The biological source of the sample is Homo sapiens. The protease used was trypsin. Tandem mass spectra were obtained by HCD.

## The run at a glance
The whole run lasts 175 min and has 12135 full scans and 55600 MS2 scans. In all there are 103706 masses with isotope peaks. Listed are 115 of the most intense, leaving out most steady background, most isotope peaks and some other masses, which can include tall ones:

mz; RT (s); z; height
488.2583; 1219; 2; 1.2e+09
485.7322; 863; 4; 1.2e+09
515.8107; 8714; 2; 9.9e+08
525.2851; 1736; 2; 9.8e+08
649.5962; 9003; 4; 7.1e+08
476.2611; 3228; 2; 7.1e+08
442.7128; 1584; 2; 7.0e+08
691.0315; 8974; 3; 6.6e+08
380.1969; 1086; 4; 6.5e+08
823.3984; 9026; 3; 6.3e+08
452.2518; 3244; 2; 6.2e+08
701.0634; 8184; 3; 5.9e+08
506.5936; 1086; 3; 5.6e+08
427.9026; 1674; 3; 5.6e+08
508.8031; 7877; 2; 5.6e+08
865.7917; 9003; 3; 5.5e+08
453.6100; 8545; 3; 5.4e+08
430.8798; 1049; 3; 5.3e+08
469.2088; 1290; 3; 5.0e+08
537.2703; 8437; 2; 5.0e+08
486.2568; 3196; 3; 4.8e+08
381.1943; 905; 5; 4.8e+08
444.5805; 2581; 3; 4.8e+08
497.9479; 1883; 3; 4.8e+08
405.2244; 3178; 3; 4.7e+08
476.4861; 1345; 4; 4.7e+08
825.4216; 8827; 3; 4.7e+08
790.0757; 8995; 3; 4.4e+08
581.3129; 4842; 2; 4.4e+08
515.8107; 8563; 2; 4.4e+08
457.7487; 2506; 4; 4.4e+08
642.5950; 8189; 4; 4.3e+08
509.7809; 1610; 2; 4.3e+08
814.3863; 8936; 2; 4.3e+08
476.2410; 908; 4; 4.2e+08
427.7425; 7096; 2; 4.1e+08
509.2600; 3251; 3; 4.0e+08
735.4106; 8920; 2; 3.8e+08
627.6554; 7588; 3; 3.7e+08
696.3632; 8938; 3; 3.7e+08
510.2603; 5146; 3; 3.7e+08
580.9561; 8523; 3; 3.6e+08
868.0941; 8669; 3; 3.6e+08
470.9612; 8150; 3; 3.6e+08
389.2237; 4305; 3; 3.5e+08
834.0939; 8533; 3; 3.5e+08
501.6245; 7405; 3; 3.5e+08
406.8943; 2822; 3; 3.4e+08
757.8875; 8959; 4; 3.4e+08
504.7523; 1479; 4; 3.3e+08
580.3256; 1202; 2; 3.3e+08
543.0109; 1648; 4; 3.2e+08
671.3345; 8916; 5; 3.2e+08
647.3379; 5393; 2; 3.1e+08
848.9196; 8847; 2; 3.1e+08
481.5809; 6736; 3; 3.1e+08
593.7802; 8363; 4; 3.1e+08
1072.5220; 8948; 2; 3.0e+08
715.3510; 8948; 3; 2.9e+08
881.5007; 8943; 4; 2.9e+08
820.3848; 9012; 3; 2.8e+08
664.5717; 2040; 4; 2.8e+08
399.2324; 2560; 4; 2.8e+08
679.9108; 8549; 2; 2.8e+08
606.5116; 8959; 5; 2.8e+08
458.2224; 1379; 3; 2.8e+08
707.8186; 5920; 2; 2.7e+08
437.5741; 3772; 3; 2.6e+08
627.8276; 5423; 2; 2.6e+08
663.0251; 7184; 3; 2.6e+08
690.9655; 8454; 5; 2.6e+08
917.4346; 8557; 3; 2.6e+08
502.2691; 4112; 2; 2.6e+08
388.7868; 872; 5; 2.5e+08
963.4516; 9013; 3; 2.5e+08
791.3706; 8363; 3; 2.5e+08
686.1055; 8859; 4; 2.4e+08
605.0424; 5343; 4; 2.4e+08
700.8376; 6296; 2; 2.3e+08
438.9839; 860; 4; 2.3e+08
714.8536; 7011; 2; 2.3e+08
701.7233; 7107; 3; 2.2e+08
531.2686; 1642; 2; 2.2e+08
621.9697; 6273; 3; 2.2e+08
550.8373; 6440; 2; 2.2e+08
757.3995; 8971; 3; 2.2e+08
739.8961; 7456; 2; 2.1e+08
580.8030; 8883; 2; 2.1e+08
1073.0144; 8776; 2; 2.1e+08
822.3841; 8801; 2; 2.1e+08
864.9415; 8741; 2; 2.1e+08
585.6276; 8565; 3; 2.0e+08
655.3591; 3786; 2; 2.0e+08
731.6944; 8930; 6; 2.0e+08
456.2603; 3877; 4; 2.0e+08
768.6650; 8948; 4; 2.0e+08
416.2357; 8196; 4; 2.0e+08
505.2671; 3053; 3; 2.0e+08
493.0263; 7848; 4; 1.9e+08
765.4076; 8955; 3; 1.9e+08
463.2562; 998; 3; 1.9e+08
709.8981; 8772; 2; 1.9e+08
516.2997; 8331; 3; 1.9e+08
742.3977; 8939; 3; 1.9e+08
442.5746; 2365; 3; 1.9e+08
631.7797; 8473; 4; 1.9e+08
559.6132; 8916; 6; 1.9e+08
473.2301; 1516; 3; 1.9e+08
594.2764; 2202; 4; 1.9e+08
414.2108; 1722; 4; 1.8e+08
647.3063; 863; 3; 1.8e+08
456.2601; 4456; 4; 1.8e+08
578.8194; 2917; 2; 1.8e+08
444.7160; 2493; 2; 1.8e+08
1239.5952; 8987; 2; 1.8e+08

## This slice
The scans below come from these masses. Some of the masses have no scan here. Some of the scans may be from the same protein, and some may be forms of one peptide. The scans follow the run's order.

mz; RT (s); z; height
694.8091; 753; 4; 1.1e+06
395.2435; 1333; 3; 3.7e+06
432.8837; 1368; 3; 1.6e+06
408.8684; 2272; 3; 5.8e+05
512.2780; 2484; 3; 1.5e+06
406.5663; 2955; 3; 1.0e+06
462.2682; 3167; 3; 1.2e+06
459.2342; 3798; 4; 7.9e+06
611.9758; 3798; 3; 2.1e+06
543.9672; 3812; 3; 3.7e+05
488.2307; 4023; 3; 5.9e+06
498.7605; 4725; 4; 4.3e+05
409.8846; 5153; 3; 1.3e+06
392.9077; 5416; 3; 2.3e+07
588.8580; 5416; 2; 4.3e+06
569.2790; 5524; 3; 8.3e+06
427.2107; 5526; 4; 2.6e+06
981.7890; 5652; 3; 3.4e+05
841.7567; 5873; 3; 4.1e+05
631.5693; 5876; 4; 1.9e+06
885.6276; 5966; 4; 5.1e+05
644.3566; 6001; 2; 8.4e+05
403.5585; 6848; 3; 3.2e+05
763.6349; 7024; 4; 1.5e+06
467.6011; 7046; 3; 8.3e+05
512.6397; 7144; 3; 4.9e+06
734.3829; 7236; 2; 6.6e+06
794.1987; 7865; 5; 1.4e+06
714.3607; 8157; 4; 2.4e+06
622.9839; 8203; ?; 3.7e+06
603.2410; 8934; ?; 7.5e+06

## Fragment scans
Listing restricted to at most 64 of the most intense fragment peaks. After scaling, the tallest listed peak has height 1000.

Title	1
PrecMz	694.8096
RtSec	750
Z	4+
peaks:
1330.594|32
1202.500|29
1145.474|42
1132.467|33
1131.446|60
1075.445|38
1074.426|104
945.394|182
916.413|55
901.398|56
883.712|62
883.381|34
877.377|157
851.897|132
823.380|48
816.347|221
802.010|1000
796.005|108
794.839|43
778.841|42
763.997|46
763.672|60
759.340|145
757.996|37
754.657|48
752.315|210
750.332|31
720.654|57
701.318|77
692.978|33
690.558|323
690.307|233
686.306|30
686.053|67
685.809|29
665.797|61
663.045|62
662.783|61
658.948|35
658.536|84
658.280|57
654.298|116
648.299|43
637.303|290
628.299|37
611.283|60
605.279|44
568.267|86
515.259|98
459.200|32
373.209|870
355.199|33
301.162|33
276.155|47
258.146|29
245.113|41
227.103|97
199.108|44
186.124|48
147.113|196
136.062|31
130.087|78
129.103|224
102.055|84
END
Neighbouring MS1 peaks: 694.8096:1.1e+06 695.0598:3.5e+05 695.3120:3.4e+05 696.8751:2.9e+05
Leading candidate: SSEVQDPDSEGQNRMPTDQC[Carbamidomethyl]SPALK
Chance of being right: 60%
Source protein: Myelin regulatory factor-like protein (MYRFL, Q96LU7), if the peptide is right
Peak labels: 102.055 is Imm-E | 129.103 is y1-H2O | 130.087 is y1-NH3 | 147.113 is y1 | 568.267 is y15 3+ | 611.283 is y16 3+ | 690.307 is parent-H2O 4+ | 690.558 is parent-NH3 4+ | 823.380 is y14 2+ | 851.897 is y15 2+ | 901.398 is y8-NH3 | 916.413 is y16 2+ | 945.394 is b9 | 1074.426 is b10 | 1131.446 is b11

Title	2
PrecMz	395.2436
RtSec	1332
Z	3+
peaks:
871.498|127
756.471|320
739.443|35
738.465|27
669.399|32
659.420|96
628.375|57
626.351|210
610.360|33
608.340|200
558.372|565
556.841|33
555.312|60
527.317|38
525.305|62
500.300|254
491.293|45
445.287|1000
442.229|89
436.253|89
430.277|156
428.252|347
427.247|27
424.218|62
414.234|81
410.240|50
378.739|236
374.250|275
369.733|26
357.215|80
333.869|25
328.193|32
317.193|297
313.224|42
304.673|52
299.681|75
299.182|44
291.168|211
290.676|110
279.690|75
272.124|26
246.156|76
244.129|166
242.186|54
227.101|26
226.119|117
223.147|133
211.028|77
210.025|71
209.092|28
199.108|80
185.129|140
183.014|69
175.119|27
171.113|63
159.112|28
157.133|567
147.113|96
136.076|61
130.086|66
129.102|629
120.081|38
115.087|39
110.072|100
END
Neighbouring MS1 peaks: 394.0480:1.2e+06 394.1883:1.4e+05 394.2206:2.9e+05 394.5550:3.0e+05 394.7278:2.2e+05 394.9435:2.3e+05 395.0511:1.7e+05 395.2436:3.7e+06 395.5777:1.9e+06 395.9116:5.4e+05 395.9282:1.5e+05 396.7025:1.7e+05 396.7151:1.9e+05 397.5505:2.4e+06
Leading candidate: ALKDPTLAARK
Chance of being right: 99%
Source protein: NT-3 growth factor receptor (NTRK3, Q16288)
Peak labels: 129.102 is y1-H2O | 130.086 is y1-NH3 | 147.113 is y1 | 157.133 is a2 | 171.113 is PT-CO internal | 185.129 is b2 | 199.108 is PT internal | 223.147 is y4 2+ | 242.186 is LK internal | 244.129 is KD internal | 279.690 is y5 2+ | 299.182 is AAR internal | 304.673 is b6-H2O 2+ | 313.224 is b3 | 333.869 is y9 3+ | 357.215 is LKD internal | 369.733 is y7-H2O 2+ | 374.250 is y3 | 378.739 is y7 2+ | 410.240 is b4-H2O | 427.247 is y8-H2O 2+ | 428.252 is b4 | 436.253 is y8 2+ | 442.229 is KDPT internal | 445.287 is y4 | 491.293 is y9-H2O 2+ | 500.300 is y9 2+ | 525.305 is b5 | 556.841 is y10 2+ | 558.372 is y5 | 608.340 is b6-H2O | 626.351 is b6 | 659.420 is y6 | 738.465 is y7-H2O | 756.471 is y7 | 871.498 is y8

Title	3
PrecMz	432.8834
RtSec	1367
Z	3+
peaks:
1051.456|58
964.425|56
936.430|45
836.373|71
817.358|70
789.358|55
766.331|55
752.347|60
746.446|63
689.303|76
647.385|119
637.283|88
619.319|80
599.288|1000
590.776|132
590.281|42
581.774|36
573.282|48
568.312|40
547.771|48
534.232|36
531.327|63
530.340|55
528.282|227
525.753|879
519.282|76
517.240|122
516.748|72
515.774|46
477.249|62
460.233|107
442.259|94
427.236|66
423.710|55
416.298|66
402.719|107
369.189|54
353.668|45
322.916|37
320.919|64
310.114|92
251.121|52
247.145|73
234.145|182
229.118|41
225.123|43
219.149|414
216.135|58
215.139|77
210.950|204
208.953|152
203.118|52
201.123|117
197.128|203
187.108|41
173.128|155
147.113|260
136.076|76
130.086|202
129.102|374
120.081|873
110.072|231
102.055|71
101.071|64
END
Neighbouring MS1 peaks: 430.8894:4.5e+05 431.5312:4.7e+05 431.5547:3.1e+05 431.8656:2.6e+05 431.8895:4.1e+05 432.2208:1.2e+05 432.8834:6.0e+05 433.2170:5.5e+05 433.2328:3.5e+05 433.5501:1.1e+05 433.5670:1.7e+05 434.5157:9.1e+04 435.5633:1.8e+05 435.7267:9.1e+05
Leading candidate: VFMDRATNQSK
Chance of being right: 99%
Source protein: CUGBP Elav-like family member 5 (CELF5, Q8N6W0)
Peak labels: 101.071 is Imm-Q | 120.081 is Imm-F | 129.102 is y1-H2O | 130.086 is y1-NH3 | 147.113 is y1 | 216.135 is y2-H2O | 219.149 is a2 | 234.145 is y2 | 247.145 is b2 | 402.719 is y7 2+ | 460.233 is y8 2+ | 516.748 is y9-H2O 2+ | 517.240 is y9-NH3 2+ | 525.753 is y9 2+ | 590.281 is y10-H2O 2+ | 590.776 is y10-NH3 2+ | 599.288 is y10 2+

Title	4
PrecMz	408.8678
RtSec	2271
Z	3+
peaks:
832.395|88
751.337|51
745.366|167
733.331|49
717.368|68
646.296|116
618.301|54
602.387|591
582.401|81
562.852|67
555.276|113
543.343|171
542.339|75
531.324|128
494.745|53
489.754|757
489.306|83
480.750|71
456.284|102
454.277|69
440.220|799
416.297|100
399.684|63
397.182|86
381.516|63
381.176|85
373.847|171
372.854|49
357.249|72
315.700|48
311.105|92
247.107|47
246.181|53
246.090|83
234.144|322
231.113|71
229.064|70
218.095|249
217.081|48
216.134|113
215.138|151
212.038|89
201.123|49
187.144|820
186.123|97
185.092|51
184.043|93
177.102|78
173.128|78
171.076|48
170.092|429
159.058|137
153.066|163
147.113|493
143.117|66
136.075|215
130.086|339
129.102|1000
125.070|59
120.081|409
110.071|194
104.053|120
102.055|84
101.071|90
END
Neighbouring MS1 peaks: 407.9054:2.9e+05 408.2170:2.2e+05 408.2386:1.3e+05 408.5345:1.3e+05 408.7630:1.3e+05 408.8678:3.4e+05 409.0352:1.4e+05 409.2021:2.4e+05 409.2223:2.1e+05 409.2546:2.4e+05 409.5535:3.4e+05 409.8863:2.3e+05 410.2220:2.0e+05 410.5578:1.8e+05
Leading candidate: NMVSRLC[Carbamidomethyl]ESK selected as M+1
Chance of being right: 99%
Source protein: Mitochondrial intermediate peptidase (MIPEP, Q99797)
Peak labels: 102.055 is Imm-E | 104.053 is Imm-M | 129.102 is y1-H2O | 130.086 is y1-NH3 | 147.113 is y1 | 216.134 is y2-H2O | 218.095 is a2 | 229.064 is b2-NH3 | 234.144 is y2 | 246.090 is b2 | 440.220 is y7 2+ | 480.750 is y8-H2O 2+ | 489.754 is y8 2+ | 555.276 is y9 2+

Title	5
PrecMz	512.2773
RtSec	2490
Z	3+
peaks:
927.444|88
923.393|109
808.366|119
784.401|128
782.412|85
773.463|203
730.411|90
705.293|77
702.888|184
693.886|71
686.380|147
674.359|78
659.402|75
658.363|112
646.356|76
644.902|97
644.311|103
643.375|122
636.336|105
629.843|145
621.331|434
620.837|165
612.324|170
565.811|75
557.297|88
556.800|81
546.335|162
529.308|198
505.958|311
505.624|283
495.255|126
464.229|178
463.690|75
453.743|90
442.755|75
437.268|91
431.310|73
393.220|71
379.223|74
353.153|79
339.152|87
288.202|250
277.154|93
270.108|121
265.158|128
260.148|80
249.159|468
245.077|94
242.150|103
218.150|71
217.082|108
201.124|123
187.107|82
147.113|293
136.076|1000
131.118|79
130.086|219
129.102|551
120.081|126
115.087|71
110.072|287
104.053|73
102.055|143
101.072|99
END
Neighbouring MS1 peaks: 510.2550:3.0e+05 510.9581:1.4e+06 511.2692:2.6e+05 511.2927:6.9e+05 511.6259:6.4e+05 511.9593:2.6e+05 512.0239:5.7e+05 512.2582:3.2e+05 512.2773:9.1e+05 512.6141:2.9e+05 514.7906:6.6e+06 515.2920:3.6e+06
Leading candidate: YLQEEVNIN[Deamidated]RKK
Chance of being right: 85%
Also possible: YLQEEVNINR[Deamidated]KK (prob. 10%)
Source protein: Septin-9 (SEPTIN9, Q9UHD8)
Peak labels for the first candidate: 101.072 is Imm-Q | 102.055 is Imm-E | 129.102 is y1-H2O | 130.086 is y1-NH3 | 136.076 is Imm-Y | 147.113 is y1 | 242.150 is LQ internal | 249.159 is a2 | 265.158 is y4-NH3 2+ | 277.154 is b2 | 431.310 is y3 | 529.308 is y4-NH3 | 546.335 is y4 | 557.297 is y9-NH3 2+ | 565.811 is y9 2+ | 620.837 is y10-H2O 2+ | 621.331 is y10-NH3 2+ | 629.843 is y10 2+ | 686.380 is y11 2+ | 773.463 is y6

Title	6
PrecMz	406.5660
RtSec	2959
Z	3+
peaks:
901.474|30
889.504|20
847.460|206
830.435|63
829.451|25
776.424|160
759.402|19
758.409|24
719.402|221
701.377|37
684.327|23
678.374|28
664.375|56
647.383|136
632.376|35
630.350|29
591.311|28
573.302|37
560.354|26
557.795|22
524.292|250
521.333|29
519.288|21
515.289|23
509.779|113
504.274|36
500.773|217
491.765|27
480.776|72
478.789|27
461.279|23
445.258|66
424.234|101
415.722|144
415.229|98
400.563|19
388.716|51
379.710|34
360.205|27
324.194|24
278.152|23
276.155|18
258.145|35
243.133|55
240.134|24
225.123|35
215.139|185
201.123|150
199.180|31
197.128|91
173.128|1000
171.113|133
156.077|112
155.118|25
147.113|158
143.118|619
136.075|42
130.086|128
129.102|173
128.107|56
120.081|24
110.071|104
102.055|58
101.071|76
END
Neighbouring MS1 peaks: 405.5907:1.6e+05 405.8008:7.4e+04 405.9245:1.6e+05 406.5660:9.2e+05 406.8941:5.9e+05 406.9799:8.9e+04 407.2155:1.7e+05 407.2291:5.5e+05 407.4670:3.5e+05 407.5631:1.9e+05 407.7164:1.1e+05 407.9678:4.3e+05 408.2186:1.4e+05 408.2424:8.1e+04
Leading candidate: GLSLQSSRIEK
Chance of being right: 99%
Source protein: Fasciculation and elongation protein zeta-1 (FEZ1, Q99689)
Peak labels: 101.071 is Imm-Q | 102.055 is Imm-E | 129.102 is y1-H2O | 130.086 is y1-NH3 | 143.118 is a2 | 147.113 is y1 | 171.113 is b2 | 215.139 is IE-CO internal | 225.123 is IE-H2O internal | 240.134 is b3-H2O | 243.133 is IE internal | 258.145 is b3 | 276.155 is y2 | 360.205 is y6 2+ | 400.563 is parent-H2O 3+ | 415.229 is b8 2+ | 415.722 is y7-NH3 2+ | 424.234 is y7 2+ | 480.776 is y8 2+ | 515.289 is y9-H2O 2+ | 524.292 is y9 2+ | 632.376 is y5 | 719.402 is y6 | 829.451 is b8 | 830.435 is y7-NH3 | 847.460 is y7
Further peaks fit a co-eluting peptide: SIELESVRGTK (3+, m/z 406.89): 201.123 is b2 | 461.279 is y4 | 560.354 is y5 | 647.383 is y6 | 776.424 is y7 | 889.504 is y8

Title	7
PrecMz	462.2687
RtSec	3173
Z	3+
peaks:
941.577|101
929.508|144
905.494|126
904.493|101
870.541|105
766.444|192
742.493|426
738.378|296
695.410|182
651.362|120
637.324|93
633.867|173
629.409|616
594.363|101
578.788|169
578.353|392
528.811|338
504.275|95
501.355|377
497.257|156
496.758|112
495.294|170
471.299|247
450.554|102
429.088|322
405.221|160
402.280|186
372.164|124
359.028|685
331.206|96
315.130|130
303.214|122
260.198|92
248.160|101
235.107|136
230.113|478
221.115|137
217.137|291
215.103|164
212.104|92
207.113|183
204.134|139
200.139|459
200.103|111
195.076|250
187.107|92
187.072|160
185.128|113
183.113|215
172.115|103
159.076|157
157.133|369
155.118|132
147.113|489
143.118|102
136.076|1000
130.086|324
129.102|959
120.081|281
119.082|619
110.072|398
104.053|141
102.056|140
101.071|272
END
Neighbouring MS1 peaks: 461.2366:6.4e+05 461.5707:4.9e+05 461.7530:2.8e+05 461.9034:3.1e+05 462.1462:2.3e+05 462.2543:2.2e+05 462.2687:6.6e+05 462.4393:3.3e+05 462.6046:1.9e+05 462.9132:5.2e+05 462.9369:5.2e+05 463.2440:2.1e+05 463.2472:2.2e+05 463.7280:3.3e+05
Leading candidate: TQVDAQLQVVRK
Chance of being right: 99%
Source protein: E3 ubiquitin-protein ligase BRE1A (RNF20, Q5VTR2)
Peak labels: 101.071 is Imm-Q | 129.102 is y1-H2O | 130.086 is y1-NH3 | 147.113 is y1 | 212.104 is b2-H2O | 230.113 is b2 | 303.214 is y2 | 315.130 is DAQ internal | 402.280 is y3 | 471.299 is y8 2+ | 501.355 is y4 | 528.811 is y9 2+ | 629.409 is y5 | 633.867 is y11-NH3 2+ | 738.378 is b7-H2O | 742.493 is y6

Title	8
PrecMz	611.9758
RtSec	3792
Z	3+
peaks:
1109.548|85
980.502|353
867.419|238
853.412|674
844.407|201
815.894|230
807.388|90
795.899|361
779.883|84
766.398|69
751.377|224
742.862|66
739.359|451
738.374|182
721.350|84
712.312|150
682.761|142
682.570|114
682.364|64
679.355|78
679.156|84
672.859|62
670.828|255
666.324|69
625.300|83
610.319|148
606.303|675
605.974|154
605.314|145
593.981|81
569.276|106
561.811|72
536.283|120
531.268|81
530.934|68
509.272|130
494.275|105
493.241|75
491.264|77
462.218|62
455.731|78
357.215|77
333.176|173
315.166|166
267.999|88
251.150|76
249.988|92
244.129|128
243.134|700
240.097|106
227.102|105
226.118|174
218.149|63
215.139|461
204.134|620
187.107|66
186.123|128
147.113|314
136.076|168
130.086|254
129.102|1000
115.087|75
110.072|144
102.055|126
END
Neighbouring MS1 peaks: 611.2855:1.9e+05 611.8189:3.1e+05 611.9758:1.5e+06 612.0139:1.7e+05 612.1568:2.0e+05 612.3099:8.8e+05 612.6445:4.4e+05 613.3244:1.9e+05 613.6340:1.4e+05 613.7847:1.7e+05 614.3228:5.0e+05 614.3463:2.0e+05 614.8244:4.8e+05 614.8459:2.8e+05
Leading candidate: KDLHMERVISYEEGK
Chance of being right: 99%
Source protein: GTP-binding protein Rheb (RHEB, Q15382)
Peak labels: 102.055 is Imm-E | 110.072 is Imm-H | 129.102 is y1-H2O | 130.086 is y1-NH3 | 136.076 is Imm-Y | 147.113 is y1 | 186.123 is y2-H2O | 187.107 is y2-NH3 | 204.134 is y2 | 226.118 is b2-H2O | 227.102 is b2-NH3 | 244.129 is b2 | 251.150 is LH internal | 315.166 is y3-H2O | 333.176 is y3 | 357.215 is b3 | 455.731 is b7 2+ | 462.218 is y4 | 493.241 is y12 3+ | 494.275 is b4 | 530.934 is y13 3+ | 531.268 is y13 3+ 13C | 561.811 is b9 2+ | 569.276 is y14 3+ | 605.974 is parent-H2O 3+ | 606.303 is parent-NH3 3+ | 670.828 is y11 2+ | 712.312 is y6 | 739.359 is y12 2+ | 742.862 is b12-NH3 2+ | 751.377 is b12 2+ | 795.899 is y13 2+ | 807.388 is y7-H2O | 815.894 is b13 2+ | 844.407 is b14 2+ | 853.412 is y14 2+
Further peaks fit a co-eluting peptide: LELEQTYQAK (2+, m/z 611.82): 218.149 is y2 | 243.134 is b2 | 509.272 is y4 | 610.319 is y5 | 738.374 is y6 | 867.419 is y7 | 980.502 is y8 | 1109.548 is y9

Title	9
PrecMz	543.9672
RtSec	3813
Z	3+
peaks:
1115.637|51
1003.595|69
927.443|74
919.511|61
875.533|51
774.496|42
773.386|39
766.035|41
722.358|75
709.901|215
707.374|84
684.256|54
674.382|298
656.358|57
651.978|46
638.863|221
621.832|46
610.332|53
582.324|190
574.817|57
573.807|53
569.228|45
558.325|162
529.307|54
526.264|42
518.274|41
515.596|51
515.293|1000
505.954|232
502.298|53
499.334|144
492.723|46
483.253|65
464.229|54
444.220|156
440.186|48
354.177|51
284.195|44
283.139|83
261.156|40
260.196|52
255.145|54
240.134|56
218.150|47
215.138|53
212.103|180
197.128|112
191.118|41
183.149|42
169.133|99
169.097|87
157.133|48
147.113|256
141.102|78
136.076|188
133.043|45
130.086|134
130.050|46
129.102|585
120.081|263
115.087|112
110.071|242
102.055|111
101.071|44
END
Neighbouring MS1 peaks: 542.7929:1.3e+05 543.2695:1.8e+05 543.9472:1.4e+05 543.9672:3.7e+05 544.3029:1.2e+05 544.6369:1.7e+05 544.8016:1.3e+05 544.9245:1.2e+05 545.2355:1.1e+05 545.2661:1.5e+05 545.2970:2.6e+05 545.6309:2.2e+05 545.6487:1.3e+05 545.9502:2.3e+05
Leading candidate: GGPAALC[Carbamidomethyl]GATFKPVRK
Chance of being right: 99%
Source protein: APC membrane recruitment protein 3 (AMER3, Q8N944)
Peak labels: 120.081 is Imm-F | 129.102 is y1-H2O | 130.086 is y1-NH3 | 133.043 is Imm-C(cam) | 147.113 is y1 | 212.103 is b3 | 240.134 is PAA internal | 255.145 is a4 | 283.139 is b4 | 354.177 is b5 | 499.334 is y4 | 502.298 is y9 2+ | 505.954 is y14 3+ | 573.807 is y10-NH3 2+ | 582.324 is y10 2+ | 638.863 is y11 2+ | 674.382 is y12 2+ | 709.901 is y13 2+ | 774.496 is y6 | 875.533 is y7 | 1003.595 is y9

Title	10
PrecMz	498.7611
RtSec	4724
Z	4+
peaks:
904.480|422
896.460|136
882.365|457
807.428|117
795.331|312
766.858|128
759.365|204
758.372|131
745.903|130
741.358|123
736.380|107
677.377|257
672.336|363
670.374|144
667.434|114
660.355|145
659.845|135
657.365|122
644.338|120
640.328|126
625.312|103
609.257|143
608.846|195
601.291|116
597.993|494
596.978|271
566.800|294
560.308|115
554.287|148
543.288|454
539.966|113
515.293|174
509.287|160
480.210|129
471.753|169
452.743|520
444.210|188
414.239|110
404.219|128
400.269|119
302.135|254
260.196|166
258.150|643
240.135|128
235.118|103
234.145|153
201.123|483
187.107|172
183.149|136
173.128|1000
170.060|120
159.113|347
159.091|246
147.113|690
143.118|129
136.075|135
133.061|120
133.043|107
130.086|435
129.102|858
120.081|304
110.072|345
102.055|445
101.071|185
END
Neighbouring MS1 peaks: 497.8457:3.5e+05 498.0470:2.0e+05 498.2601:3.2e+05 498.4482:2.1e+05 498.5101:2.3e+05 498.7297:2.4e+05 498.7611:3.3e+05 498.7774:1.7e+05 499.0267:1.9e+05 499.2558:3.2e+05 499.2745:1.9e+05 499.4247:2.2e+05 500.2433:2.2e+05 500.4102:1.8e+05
Leading candidate: ASREVESVDLPHC[Carbamidomethyl]HLIK selected as M+2
Chance of being right: 99%
Source protein: Serum paraoxonase/arylesterase 2 (PON2, Q15165)
Peak labels: 102.055 is Imm-E | 110.072 is Imm-H | 129.102 is y1-H2O | 130.086 is y1-NH3 | 133.043 is Imm-C(cam) | 147.113 is y1 | 260.196 is y2 | 302.135 is SVD internal | 404.219 is y6 2+ | 452.743 is y7 2+ | 509.287 is y8 2+ | 515.293 is a5 | 543.288 is b5 | 566.800 is y9 2+ | 640.328 is y16 3+ | 644.338 is a6 | 659.845 is y11 2+ | 670.374 is y5 | 672.336 is b6 | 741.358 is b7-H2O | 758.372 is PHC[Carbamidomethyl]HLI internal | 759.365 is b7 | 807.428 is y6 | 904.480 is y7

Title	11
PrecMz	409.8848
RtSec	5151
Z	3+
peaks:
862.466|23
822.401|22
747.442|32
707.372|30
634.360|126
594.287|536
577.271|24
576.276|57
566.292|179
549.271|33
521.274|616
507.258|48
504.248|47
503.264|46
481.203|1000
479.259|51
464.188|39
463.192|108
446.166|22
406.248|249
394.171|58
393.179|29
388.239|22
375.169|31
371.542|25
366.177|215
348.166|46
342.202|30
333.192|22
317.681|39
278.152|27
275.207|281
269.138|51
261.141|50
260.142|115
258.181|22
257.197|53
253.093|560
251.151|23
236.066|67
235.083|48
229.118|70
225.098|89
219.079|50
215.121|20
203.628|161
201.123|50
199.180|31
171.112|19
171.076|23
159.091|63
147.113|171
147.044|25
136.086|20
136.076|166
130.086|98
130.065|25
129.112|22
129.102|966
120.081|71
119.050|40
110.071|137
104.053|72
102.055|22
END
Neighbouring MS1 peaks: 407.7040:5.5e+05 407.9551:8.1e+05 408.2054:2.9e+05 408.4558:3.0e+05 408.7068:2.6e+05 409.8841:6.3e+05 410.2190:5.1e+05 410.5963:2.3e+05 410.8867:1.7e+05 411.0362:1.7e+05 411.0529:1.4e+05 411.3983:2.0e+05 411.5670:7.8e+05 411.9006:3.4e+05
Leading candidate: DHLDLLDMKK
Chance of being right: 99%
Source protein: Reticulon-3 (RTN3, O95197)
Peak labels: 104.053 is Imm-M | 110.071 is Imm-H | 129.102 is y1-H2O | 130.086 is y1-NH3 | 147.113 is y1 | 201.123 is LD-CO internal | 203.628 is y3 2+ | 225.098 is a2 | 229.118 is LD internal | 235.083 is b2-H2O | 251.151 is HL internal | 253.093 is b2 | 257.197 is y2-H2O | 258.181 is y2-NH3 | 260.142 is MK internal | 261.141 is y4 2+ | 275.207 is y2 | 317.681 is y5 2+ | 342.202 is LDL internal | 348.166 is b3-H2O | 366.177 is b3 | 371.542 is y9 3+ | 375.169 is DMK internal | 388.239 is y3-H2O | 406.248 is y3 | 463.192 is b4-H2O | 479.259 is HLDL internal | 481.203 is b4 | 503.264 is y4-H2O | 504.248 is y4-NH3 | 521.274 is y4 | 566.292 is a5 | 576.276 is b5-H2O | 594.287 is b5 | 634.360 is y5 | 707.372 is b6 | 747.442 is y6 | 822.401 is b7 | 862.466 is y7

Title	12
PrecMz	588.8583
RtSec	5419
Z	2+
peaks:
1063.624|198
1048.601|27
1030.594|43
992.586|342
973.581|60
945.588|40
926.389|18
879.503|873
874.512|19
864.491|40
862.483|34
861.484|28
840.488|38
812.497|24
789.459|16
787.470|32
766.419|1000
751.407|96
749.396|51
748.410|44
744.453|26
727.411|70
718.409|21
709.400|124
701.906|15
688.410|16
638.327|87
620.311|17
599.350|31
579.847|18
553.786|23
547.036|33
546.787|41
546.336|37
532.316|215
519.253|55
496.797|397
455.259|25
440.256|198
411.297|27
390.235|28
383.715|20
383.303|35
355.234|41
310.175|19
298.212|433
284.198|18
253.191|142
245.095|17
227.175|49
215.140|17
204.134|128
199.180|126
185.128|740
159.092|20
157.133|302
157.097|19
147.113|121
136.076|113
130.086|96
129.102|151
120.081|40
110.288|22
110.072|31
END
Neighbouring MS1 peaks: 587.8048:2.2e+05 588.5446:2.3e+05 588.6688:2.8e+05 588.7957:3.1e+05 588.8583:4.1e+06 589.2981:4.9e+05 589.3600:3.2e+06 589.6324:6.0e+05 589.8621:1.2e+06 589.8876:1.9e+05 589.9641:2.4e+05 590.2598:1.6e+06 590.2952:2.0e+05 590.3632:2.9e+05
Leading candidate: IAILGYRSVGK
Chance of being right: 99%
Source protein: GTP-binding protein Rheb (RHEB, Q15382)
Peak labels: 129.102 is y1-H2O | 130.086 is y1-NH3 | 136.076 is Imm-Y | 147.113 is y1 | 157.097 is VG internal | 157.133 is a2 | 185.128 is b2 | 199.180 is IL-CO internal | 204.134 is y2 | 227.175 is IL internal | 284.198 is ILG internal | 298.212 is b3 | 355.234 is AILG internal | 383.303 is a4 | 383.715 is y7 2+ | 390.235 is y4 | 411.297 is b4 | 440.256 is y8 2+ | 496.797 is y9 2+ | 532.316 is y10 2+ | 546.336 is y5 | 579.847 is parent-H2O 2+ | 709.400 is y6 | 748.410 is y7-H2O | 749.396 is y7-NH3 | 766.419 is y7 | 862.483 is y8-NH3 | 874.512 is b8 | 879.503 is y8 | 945.588 is a9 | 973.581 is b9 | 992.586 is y9 | 1030.594 is b10 | 1063.624 is y10
Further peaks fit a co-eluting peptide: IRLSEQIYEDPM[Oxidation]QK (3+, m/z 589.30): 599.350 is b5 | 727.411 is b6 | 840.488 is b7 | 926.389 is y7

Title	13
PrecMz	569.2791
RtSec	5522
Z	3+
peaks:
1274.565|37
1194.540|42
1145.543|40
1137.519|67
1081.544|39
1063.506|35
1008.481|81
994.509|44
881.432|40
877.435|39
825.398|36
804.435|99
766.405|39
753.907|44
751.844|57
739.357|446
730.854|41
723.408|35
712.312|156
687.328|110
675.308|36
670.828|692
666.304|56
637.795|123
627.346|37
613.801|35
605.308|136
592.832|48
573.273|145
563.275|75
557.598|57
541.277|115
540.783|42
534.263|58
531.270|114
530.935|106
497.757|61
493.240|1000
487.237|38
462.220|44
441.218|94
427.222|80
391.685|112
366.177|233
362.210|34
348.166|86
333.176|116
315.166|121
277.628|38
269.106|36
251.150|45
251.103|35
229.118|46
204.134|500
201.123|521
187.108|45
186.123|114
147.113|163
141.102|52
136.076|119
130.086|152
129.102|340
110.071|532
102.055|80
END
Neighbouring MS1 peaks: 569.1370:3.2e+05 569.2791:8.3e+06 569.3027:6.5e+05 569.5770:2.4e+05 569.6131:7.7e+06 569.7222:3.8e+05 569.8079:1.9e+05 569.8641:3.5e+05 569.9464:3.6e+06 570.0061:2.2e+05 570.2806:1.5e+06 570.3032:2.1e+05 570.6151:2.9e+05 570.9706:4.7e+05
Against scan 8, this peptide measures about 128.09 Da lighter. The peaks in common include scan 8's y2, y3, y4, y6, y11 2+, y12 2+, y12 3+ and y13 3+. Moved by the same mass, divided by the ion's charge: that scan's b3 to 229.118 (b2 here), b4 to 366.177 (b3 here), b7 2+ to 391.685 (b6 2+ here), b9 2+ to 497.757 (b8 2+ here), b12 2+ to 687.328 (b11 2+ here).
Leading candidate: DLHMERVISYEEGK
Chance of being right: 99%
Source protein: GTP-binding protein Rheb (RHEB, Q15382)
Peak labels: 102.055 is Imm-E | 110.071 is Imm-H | 129.102 is y1-H2O | 130.086 is y1-NH3 | 136.076 is Imm-Y | 147.113 is y1 | 186.123 is y2-H2O | 187.108 is y2-NH3 | 201.123 is a2 | 204.134 is y2 | 229.118 is b2 | 251.103 is SY internal | 251.150 is LH internal | 269.106 is HM internal | 315.166 is y3-H2O | 333.176 is y3 | 348.166 is b3-H2O | 366.177 is b3 | 391.685 is b6 2+ | 441.218 is b7 2+ | 462.220 is y4 | 493.240 is y12 3+ | 497.757 is b8 2+ | 530.935 is y13 3+ | 531.270 is y13 3+ 13C | 540.783 is y9 2+ | 541.277 is b9 2+ | 563.275 is parent-H2O 3+ | 605.308 is y10 2+ | 613.801 is b10-H2O 2+ | 670.828 is y11 2+ | 687.328 is b11 2+ | 712.312 is y6 | 739.357 is y12 2+ | 751.844 is b12 2+ | 825.398 is y7 | 881.432 is b7 | 994.509 is b8 | 1081.544 is b9

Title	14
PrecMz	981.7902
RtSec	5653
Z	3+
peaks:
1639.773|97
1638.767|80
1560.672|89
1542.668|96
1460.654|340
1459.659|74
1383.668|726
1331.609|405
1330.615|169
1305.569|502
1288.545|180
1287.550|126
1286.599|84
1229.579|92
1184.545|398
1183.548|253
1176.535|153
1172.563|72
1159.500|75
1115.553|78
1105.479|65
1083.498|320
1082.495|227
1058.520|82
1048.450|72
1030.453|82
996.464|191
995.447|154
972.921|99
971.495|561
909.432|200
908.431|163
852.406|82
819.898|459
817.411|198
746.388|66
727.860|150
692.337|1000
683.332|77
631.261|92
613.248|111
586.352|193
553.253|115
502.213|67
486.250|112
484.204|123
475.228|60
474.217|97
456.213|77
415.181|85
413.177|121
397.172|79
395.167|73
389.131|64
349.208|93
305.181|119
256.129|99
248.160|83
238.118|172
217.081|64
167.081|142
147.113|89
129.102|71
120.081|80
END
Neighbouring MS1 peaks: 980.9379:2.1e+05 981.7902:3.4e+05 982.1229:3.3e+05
Leading candidate: QSHSISSSSFGAEPSAPGGGGSPGAC[Carbamidomethyl]PALGTK
Chance of being right: 99%
Source protein: Reticulon-3 (RTN3, O95197)
Peak labels: 120.081 is Imm-F | 129.102 is y1-H2O | 147.113 is y1 | 238.118 is PSA-H2O internal | 248.160 is y2 | 256.129 is PSA internal | 305.181 is y3 | 413.177 is PGGGGS internal | 486.250 is y10 2+ | 553.253 is b11 2+ | 586.352 is y6 | 683.332 is y16-H2O 2+ | 692.337 is y16 2+ | 727.860 is y17 2+ | 746.388 is y7 | 817.411 is y8 | 819.898 is y19 2+ | 971.495 is y10 | 1030.453 is b10-H2O | 1048.450 is b10 | 1058.520 is y11 | 1105.479 is b11 | 1115.553 is y12 | 1159.500 is b12-NH3 | 1172.563 is y13 | 1176.535 is b12 | 1229.579 is y14 | 1286.599 is y15 | 1287.550 is b13-H2O | 1288.545 is b13-NH3 | 1305.569 is b13 | 1383.668 is y16 | 1542.668 is b16-H2O | 1560.672 is b16 | 1638.767 is y19 | 1639.773 is y19 13C

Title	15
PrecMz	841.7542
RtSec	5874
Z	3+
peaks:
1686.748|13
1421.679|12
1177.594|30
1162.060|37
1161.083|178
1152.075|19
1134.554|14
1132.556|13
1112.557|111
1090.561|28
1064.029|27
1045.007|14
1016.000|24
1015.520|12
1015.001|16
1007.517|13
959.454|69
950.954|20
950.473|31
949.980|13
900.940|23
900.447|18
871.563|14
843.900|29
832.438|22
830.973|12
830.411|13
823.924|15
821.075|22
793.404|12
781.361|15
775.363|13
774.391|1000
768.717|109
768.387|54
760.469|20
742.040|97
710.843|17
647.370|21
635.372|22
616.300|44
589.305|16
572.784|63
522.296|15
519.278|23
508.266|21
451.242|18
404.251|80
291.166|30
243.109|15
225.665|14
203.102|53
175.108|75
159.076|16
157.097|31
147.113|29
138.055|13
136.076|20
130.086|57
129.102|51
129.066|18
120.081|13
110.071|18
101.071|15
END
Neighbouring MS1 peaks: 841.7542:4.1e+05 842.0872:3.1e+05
Leading candidate: TTPPVEVLHENESGGSEIKDIGSK
Chance of being right: 99%
Source protein: Reticulon-3 (RTN3, O95197)
Peak labels: 110.071 is Imm-H | 129.102 is y1-H2O | 130.086 is y1-NH3 | 147.113 is y1 | 175.108 is a2 | 203.102 is b2 | 291.166 is y3 | 404.251 is y4 | 508.266 is y10-H2O 2+ | 519.278 is y5 | 589.305 is y12 2+ | 635.372 is PPVEVL internal | 647.370 is y6 | 710.843 is y14 2+ | 742.040 is y21 3+ | 774.391 is y22 3+ | 775.363 is y15 2+ | 843.900 is y16 2+ | 900.447 is y17 2+ | 949.980 is y18 2+ | 1064.029 is y20 2+ | 1090.561 is y11 | 1112.557 is y21 2+ | 1152.075 is y22-H2O 2+ | 1161.083 is y22 2+ | 1177.594 is y12

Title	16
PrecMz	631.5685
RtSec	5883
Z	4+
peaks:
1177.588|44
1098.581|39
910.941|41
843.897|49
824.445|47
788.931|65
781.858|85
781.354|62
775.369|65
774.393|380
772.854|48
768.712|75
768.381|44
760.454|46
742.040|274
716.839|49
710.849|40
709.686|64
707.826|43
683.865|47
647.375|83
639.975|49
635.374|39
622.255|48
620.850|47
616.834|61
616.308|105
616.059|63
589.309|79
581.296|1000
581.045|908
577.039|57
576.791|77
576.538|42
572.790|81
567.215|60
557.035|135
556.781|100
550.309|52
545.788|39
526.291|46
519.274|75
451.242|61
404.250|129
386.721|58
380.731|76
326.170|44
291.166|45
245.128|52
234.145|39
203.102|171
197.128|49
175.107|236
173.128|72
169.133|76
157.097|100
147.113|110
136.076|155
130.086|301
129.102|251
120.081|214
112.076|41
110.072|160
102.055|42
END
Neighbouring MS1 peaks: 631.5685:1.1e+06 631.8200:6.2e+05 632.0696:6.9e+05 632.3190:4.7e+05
The same neutral mass as scan 15, at another charge and at about the same time. Recurring here: that scan's y5, y6, y12 2+, y14 2+, y15 2+, y16 2+, y21 3+ and y22 3+.
Leading candidate: TTPPVEVLHENESGGSEIKDIGSK
Chance of being right: 99%
Source protein: Reticulon-3 (RTN3, O95197)
Peak labels: 102.055 is Imm-E | 110.072 is Imm-H | 129.102 is y1-H2O | 130.086 is y1-NH3 | 147.113 is y1 | 175.107 is a2 | 203.102 is b2 | 234.145 is y2 | 291.166 is y3 | 326.170 is PVE internal | 380.731 is y7 2+ | 404.250 is y4 | 519.274 is y5 | 545.788 is y11 2+ | 556.781 is y21 4+ | 557.035 is y21 4+ 13C | 581.045 is y22 4+ | 581.296 is y22 4+ 13C | 589.309 is y12 2+ | 635.374 is PPVEVL internal | 647.375 is y6 | 709.686 is y20 3+ | 710.849 is y14 2+ | 742.040 is y21 3+ | 760.454 is y7 | 774.393 is y22 3+ | 775.369 is y15 2+ | 843.897 is y16 2+

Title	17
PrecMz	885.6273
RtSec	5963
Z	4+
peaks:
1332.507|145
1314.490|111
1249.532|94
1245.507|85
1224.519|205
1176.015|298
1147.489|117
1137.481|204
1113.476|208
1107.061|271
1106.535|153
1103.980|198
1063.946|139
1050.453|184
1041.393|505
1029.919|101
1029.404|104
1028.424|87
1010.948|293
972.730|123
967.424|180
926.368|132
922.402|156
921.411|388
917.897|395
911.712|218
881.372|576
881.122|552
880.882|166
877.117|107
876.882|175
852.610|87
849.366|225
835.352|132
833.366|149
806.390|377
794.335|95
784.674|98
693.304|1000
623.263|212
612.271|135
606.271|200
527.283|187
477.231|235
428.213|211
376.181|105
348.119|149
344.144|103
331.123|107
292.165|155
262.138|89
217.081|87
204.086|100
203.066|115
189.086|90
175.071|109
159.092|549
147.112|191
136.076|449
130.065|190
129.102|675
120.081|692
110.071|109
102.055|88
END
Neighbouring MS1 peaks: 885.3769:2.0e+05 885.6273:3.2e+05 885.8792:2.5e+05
Leading candidate: DSYKESTDDFGSWSVHTDKESSEDISETNDK selected as M+1
Chance of being right: 99%
Source protein: Reticulon-3 (RTN3, O95197)
Peak labels: 102.055 is Imm-E | 110.071 is Imm-H | 120.081 is Imm-F | 129.102 is y1-H2O | 136.076 is Imm-Y | 147.112 is y1 | 159.092 is Imm-W | 175.071 is a2 | 189.086 is ST internal | 203.066 is b2 | 217.081 is ES internal | 262.138 is y2 | 292.165 is YK internal | 331.123 is TND internal | 348.119 is b3-H2O | 376.181 is y3 | 477.231 is y4 | 606.271 is y5 | 612.271 is y16 3+ | 623.263 is b5 | 693.304 is y6 | 806.390 is y7 | 833.366 is y22 3+ | 849.366 is y15 2+ | 880.882 is parent-H2O 4+ | 881.122 is parent-NH3 4+ | 881.372 is parent-NH3 4+ 13C | 911.712 is b24 3+ | 917.897 is y16 2+ | 921.411 is y8 | 926.368 is b8 | 967.424 is y17 2+ | 972.730 is y26 3+ | 1010.948 is y18 2+ | 1029.404 is b18 2+ | 1041.393 is b9 | 1050.453 is y9 | 1103.980 is y19 2+ | 1137.481 is y10 | 1147.489 is y20 2+ | 1176.015 is y21 2+ | 1224.519 is y11 | 1245.507 is b11 | 1249.532 is y22 2+ | 1314.490 is b12-H2O | 1332.507 is b12

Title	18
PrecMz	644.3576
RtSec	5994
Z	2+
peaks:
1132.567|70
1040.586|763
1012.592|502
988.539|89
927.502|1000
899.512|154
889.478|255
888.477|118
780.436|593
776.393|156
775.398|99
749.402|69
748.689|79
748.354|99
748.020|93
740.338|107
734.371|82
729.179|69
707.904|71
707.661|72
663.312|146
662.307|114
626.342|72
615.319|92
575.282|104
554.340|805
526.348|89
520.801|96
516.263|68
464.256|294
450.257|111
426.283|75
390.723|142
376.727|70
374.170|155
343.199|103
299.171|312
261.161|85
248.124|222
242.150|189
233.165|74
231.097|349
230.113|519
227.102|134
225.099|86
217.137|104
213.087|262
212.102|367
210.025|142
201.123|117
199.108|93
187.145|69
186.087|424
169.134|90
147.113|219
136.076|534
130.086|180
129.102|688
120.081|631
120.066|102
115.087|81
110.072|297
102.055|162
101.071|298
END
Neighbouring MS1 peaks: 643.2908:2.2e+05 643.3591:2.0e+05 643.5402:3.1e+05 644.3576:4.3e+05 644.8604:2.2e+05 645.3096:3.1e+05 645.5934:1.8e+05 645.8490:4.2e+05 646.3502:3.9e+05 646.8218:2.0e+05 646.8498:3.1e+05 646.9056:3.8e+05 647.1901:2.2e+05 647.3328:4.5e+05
Leading candidate: VARVQPEFLQT
Chance of being right: 99%
Source protein: Exosome complex component CSL4 (EXOSC1, Q9Y3B2)
Peak labels: 101.071 is Imm-Q | 102.055 is y1-H2O | 120.066 is y1 | 120.081 is Imm-F | 199.108 is PE-CO internal | 227.102 is PE internal | 230.113 is y2-H2O | 231.097 is y2-NH3 | 233.165 is FL-CO internal | 242.150 is LQ internal | 248.124 is y2 | 261.161 is FL internal | 343.199 is y3-H2O | 374.170 is PEF internal | 390.723 is b7 2+ | 426.283 is b4 | 464.256 is b8 2+ | 520.801 is b9 2+ | 526.348 is a5 | 554.340 is b5 | 734.371 is y6 | 780.436 is b7 | 899.512 is a8 | 927.502 is b8 | 1012.592 is a9 | 1040.586 is b9

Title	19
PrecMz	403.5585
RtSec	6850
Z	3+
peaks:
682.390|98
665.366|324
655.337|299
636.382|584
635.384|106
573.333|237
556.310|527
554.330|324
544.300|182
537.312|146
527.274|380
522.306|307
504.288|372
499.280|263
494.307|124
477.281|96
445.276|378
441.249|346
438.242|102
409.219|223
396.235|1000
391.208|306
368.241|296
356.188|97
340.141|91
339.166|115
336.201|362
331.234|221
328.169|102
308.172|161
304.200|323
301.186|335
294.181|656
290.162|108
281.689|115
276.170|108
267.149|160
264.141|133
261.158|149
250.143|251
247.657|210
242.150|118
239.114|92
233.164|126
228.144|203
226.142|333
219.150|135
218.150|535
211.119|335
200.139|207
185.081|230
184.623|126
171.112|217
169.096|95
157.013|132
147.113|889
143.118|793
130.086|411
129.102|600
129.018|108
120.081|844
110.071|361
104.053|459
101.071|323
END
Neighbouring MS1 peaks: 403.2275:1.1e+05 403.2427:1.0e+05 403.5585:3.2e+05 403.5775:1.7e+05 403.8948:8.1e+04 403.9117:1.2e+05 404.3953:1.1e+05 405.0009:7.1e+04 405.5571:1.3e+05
Leading candidate: ARPAMQIFFK
Chance of being right: 99%
Source protein: Netrin receptor UNC5D (UNC5D, Q6UXZ4)
Peak labels: 101.071 is Imm-Q | 104.053 is Imm-M | 120.081 is Imm-F | 129.102 is y1-H2O | 130.086 is y1-NH3 | 147.113 is y1 | 211.119 is b2-NH3 | 228.144 is b2 | 264.141 is b5 2+ | 276.170 is y2-H2O | 294.181 is y2 | 308.172 is b3-NH3 | 328.169 is b6 2+ | 368.241 is a4 | 396.235 is b4 | 441.249 is y3 | 499.280 is a5 | 527.274 is b5 | 554.330 is y4 | 655.337 is b6 | 665.366 is y5-NH3 | 682.390 is y5
Further peaks fit a co-eluting peptide: GIHTLLQNLAK (3+, m/z 403.24): 171.112 is b2 | 218.150 is y2 | 331.234 is y3 | 409.219 is b4 | 445.276 is y4 | 522.306 is b5 | 573.333 is y5 | 635.384 is b6

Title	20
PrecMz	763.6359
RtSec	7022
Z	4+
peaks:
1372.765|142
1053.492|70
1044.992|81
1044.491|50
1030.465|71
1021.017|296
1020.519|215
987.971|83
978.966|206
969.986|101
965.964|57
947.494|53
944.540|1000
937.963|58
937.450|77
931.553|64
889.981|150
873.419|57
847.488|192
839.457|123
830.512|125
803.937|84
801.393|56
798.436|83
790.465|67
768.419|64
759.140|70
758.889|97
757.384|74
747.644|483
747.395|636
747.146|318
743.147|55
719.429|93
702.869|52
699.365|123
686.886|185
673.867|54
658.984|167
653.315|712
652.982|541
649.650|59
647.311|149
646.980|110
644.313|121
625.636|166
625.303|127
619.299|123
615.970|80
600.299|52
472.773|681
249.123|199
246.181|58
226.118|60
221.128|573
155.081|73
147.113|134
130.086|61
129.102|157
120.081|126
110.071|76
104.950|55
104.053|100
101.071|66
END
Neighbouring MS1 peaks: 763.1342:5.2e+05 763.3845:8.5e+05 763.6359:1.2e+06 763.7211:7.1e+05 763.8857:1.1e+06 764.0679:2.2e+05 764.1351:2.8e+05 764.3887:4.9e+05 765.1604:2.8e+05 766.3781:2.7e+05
Leading candidate: FSSHTEAQAAIHALHGSQTMPGASSSLVVK selected as M+2
Chance of being right: 90%
Source protein: CUGBP Elav-like family member 5 (CELF5, Q8N6W0)
Peak labels: 101.071 is Imm-Q | 104.053 is Imm-M | 110.071 is Imm-H | 120.081 is Imm-F | 129.102 is y1-H2O | 130.086 is y1-NH3 | 147.113 is y1 | 226.118 is PGA internal | 246.181 is y2 | 472.773 is y10 2+ | 625.303 is b18 3+ | 625.636 is b18 3+ 13C | 658.984 is b19 3+ | 719.429 is y7 | 790.465 is y8 | 801.393 is b15 2+ | 847.488 is y9 | 873.419 is b17 2+ | 937.450 is b18 2+ | 944.540 is y10 | 978.966 is b19-H2O 2+ | 987.971 is b19 2+ | 1030.465 is b10 | 1044.491 is b20-H2O 2+ | 1044.992 is b20-H2O 2+ 13C | 1053.492 is b20 2+

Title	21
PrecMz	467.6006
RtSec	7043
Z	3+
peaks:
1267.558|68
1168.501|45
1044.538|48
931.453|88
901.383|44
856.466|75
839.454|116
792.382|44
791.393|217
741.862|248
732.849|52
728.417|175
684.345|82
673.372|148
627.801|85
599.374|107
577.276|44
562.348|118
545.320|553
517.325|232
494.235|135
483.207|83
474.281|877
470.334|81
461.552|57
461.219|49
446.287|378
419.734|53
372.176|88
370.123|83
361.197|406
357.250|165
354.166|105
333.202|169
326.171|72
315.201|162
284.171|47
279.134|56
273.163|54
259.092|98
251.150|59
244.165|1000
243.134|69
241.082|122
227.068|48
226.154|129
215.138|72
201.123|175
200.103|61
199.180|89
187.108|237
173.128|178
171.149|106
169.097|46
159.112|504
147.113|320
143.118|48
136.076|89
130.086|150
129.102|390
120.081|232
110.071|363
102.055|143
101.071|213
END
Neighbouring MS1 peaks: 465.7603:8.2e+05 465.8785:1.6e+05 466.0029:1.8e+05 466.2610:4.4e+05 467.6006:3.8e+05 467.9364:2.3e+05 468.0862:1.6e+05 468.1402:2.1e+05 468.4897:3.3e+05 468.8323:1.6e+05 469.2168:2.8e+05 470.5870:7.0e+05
Leading candidate: RGFLAQEELLPK
Chance of being right: 99%
Source protein: Merlin (NF2, P35240)
Peak labels: 101.071 is Imm-Q | 102.055 is Imm-E | 120.081 is Imm-F | 129.102 is y1-H2O | 130.086 is y1-NH3 | 147.113 is y1 | 200.103 is AQ internal | 215.138 is EL-CO internal | 226.154 is y2-H2O | 241.082 is EE-H2O internal | 243.134 is EL internal | 244.165 is y2 | 259.092 is EE internal | 273.163 is b5 2+ | 333.202 is a3 | 354.166 is EEL-H2O internal | 357.250 is y3 | 361.197 is b3 | 372.176 is EEL internal | 419.734 is y7-H2O 2+ | 446.287 is a4 | 470.334 is y4 | 474.281 is b4 | 517.325 is a5 | 545.320 is b5 | 599.374 is y5 | 673.372 is b6 | 728.417 is y6 | 839.454 is y7-NH3 | 856.466 is y7 | 931.453 is b8 | 1044.538 is b9

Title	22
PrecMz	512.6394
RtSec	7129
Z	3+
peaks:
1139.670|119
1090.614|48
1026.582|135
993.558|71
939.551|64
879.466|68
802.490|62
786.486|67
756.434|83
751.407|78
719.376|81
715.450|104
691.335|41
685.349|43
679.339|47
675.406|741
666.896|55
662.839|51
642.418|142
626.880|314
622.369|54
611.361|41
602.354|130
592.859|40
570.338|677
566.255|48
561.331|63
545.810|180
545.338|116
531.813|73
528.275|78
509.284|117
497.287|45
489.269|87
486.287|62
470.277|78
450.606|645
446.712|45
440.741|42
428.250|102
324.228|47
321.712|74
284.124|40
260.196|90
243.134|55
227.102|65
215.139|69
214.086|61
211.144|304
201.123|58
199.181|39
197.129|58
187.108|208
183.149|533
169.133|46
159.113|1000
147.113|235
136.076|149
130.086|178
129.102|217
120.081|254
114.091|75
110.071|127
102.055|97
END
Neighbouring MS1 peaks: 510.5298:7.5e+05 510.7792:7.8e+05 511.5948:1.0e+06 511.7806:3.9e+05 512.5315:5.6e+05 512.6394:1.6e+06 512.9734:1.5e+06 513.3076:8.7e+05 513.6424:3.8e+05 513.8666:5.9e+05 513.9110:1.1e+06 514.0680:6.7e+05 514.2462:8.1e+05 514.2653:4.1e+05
Leading candidate: SVPIISHSRWLLK
Chance of being right: 99%
Source protein: Ephexin-1 (NGEF, Q8N5V2)
Peak labels: 110.071 is Imm-H | 129.102 is y1-H2O | 130.086 is y1-NH3 | 147.113 is y1 | 159.113 is a2 | 169.133 is VP-CO internal | 183.149 is PI-CO internal | 187.108 is b2 | 197.129 is VP internal | 201.123 is IS internal | 211.144 is PI internal | 260.196 is y2 | 324.228 is PII internal | 450.606 is y11 3+ | 470.277 is y7 2+ | 561.331 is y9-H2O 2+ | 570.338 is y9 2+ | 626.880 is y10 2+ | 666.896 is y11-NH3 2+ | 675.406 is y11 2+ | 802.490 is y6 | 939.551 is y7 | 1026.582 is y8 | 1139.670 is y9

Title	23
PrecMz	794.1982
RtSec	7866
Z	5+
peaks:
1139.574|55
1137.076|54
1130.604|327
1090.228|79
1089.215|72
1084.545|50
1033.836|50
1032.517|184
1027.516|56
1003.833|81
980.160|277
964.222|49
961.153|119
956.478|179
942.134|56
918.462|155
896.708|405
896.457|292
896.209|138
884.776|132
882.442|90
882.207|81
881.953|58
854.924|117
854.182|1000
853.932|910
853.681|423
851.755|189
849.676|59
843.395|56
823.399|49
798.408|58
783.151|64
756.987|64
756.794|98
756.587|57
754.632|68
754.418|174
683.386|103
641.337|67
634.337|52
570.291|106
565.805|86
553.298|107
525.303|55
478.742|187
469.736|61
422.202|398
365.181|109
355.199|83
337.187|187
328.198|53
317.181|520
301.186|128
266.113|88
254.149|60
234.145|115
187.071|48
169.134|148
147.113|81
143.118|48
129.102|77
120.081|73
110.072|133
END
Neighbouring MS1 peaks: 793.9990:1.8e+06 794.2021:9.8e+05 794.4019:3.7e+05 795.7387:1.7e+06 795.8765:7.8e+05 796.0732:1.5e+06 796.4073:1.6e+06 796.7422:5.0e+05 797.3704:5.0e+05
Leading candidate: LGGREGLASDAGGATVC[Carbamidomethyl]SAPSRQELWAHPGTTGLLAGESK selected as M+2
Chance of being right: 90%
Source protein: APC membrane recruitment protein 3 (AMER3, Q8N944)
Peak labels: 110.072 is Imm-H | 129.102 is y1-H2O | 143.118 is a2 | 147.113 is y1 | 234.145 is y2 | 469.736 is b10-H2O 2+ | 478.742 is b10 2+ | 565.805 is y12 2+ | 570.291 is b6 | 634.337 is y13 2+ | 683.386 is b7 | 754.418 is b8 | 798.408 is y23 3+ | 851.755 is y24 3+ | 884.776 is y25 3+ | 918.462 is y26 3+ | 942.134 is y27 3+ | 956.478 is b10 | 961.153 is y28 3+ | 980.160 is y29 3+ | 1003.833 is y30 3+ | 1027.516 is b11 | 1084.545 is b12 | 1130.604 is y12

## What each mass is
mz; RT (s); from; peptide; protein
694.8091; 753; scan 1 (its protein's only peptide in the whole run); SSEVQDPDSEGQNRMPTDQC[Carbamidomethyl]SPALK (uncertain); MYRFL, if the peptide is right (rests on one peptide)
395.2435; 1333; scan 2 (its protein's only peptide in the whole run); ALKDPTLAARK; NTRK3 (rests on one peptide)
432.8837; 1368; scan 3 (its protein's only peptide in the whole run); VFMDRATNQSK; CELF5 (rests on one peptide)
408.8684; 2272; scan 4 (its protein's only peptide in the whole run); NMVSRLC[Carbamidomethyl]ESK selected as M+1; MIPEP (rests on one peptide)
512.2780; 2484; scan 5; YLQEEVNIN[Deamidated]RKK (site uncertain); SEPTIN9
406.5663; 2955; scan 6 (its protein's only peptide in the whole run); GLSLQSSRIEK; FEZ1 (rests on one peptide)
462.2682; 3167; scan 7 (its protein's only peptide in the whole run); TQVDAQLQVVRK; RNF20 (rests on one peptide)
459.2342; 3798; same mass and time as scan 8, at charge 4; KDLHMERVISYEEGK; RHEB
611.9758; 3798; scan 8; KDLHMERVISYEEGK; RHEB
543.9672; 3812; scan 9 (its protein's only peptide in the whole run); GGPAALC[Carbamidomethyl]GATFKPVRK; AMER3 (rests on one peptide)
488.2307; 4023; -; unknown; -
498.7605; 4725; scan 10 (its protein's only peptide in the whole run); ASREVESVDLPHC[Carbamidomethyl]HLIK selected as M+2; PON2 (rests on one peptide)
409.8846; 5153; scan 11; DHLDLLDMKK; RTN3
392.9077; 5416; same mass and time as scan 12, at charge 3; IAILGYRSVGK; RHEB
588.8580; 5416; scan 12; IAILGYRSVGK; RHEB
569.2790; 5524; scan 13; DLHMERVISYEEGK; RHEB
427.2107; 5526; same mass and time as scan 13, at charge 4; DLHMERVISYEEGK; RHEB
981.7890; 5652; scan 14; QSHSISSSSFGAEPSAPGGGGSPGAC[Carbamidomethyl]PALGTK; RTN3
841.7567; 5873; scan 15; TTPPVEVLHENESGGSEIKDIGSK; RTN3
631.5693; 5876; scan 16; TTPPVEVLHENESGGSEIKDIGSK; RTN3
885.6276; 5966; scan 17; DSYKESTDDFGSWSVHTDKESSEDISETNDK selected as M+1; RTN3
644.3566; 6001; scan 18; VARVQPEFLQT; EXOSC1
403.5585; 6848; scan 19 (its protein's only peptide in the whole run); ARPAMQIFFK; UNC5D (rests on one peptide)
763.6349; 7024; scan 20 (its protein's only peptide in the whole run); FSSHTEAQAAIHALHGSQTMPGASSSLVVK selected as M+2; CELF5 (rests on one peptide)
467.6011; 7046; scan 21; RGFLAQEELLPK; NF2
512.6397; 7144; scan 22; SVPIISHSRWLLK; NGEF
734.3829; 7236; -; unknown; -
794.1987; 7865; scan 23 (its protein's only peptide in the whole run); LGGREGLASDAGGATVC[Carbamidomethyl]SAPSRQELWAHPGTTGLLAGESK selected as M+2; AMER3 (rests on one peptide)
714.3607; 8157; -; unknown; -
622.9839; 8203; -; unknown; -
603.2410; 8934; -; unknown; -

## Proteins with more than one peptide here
- Scans 3 and 20: 2 peptides of CUGBP Elav-like family member 5 (CELF5, Q8N6W0). These scans cover residues 181-210 and 431-441 of its 485 residues.
- Scans 8, 12 and 13: 3 peptides of GTP-binding protein Rheb (RHEB, Q15382). These scans cover residues 9-19 and 121-135 of its 184 residues.
- Scans 9 and 23: 2 peptides of APC membrane recruitment protein 3 (AMER3, Q8N944). These scans cover residues 76-91 and 544-583 of its 861 residues.
- Scans 11, 14, 15, 16 and 17: 4 peptides of Reticulon-3 (RTN3, O95197). These scans cover residues 9-40, 120-129, 263-293 and 686-709 of its 1032 residues.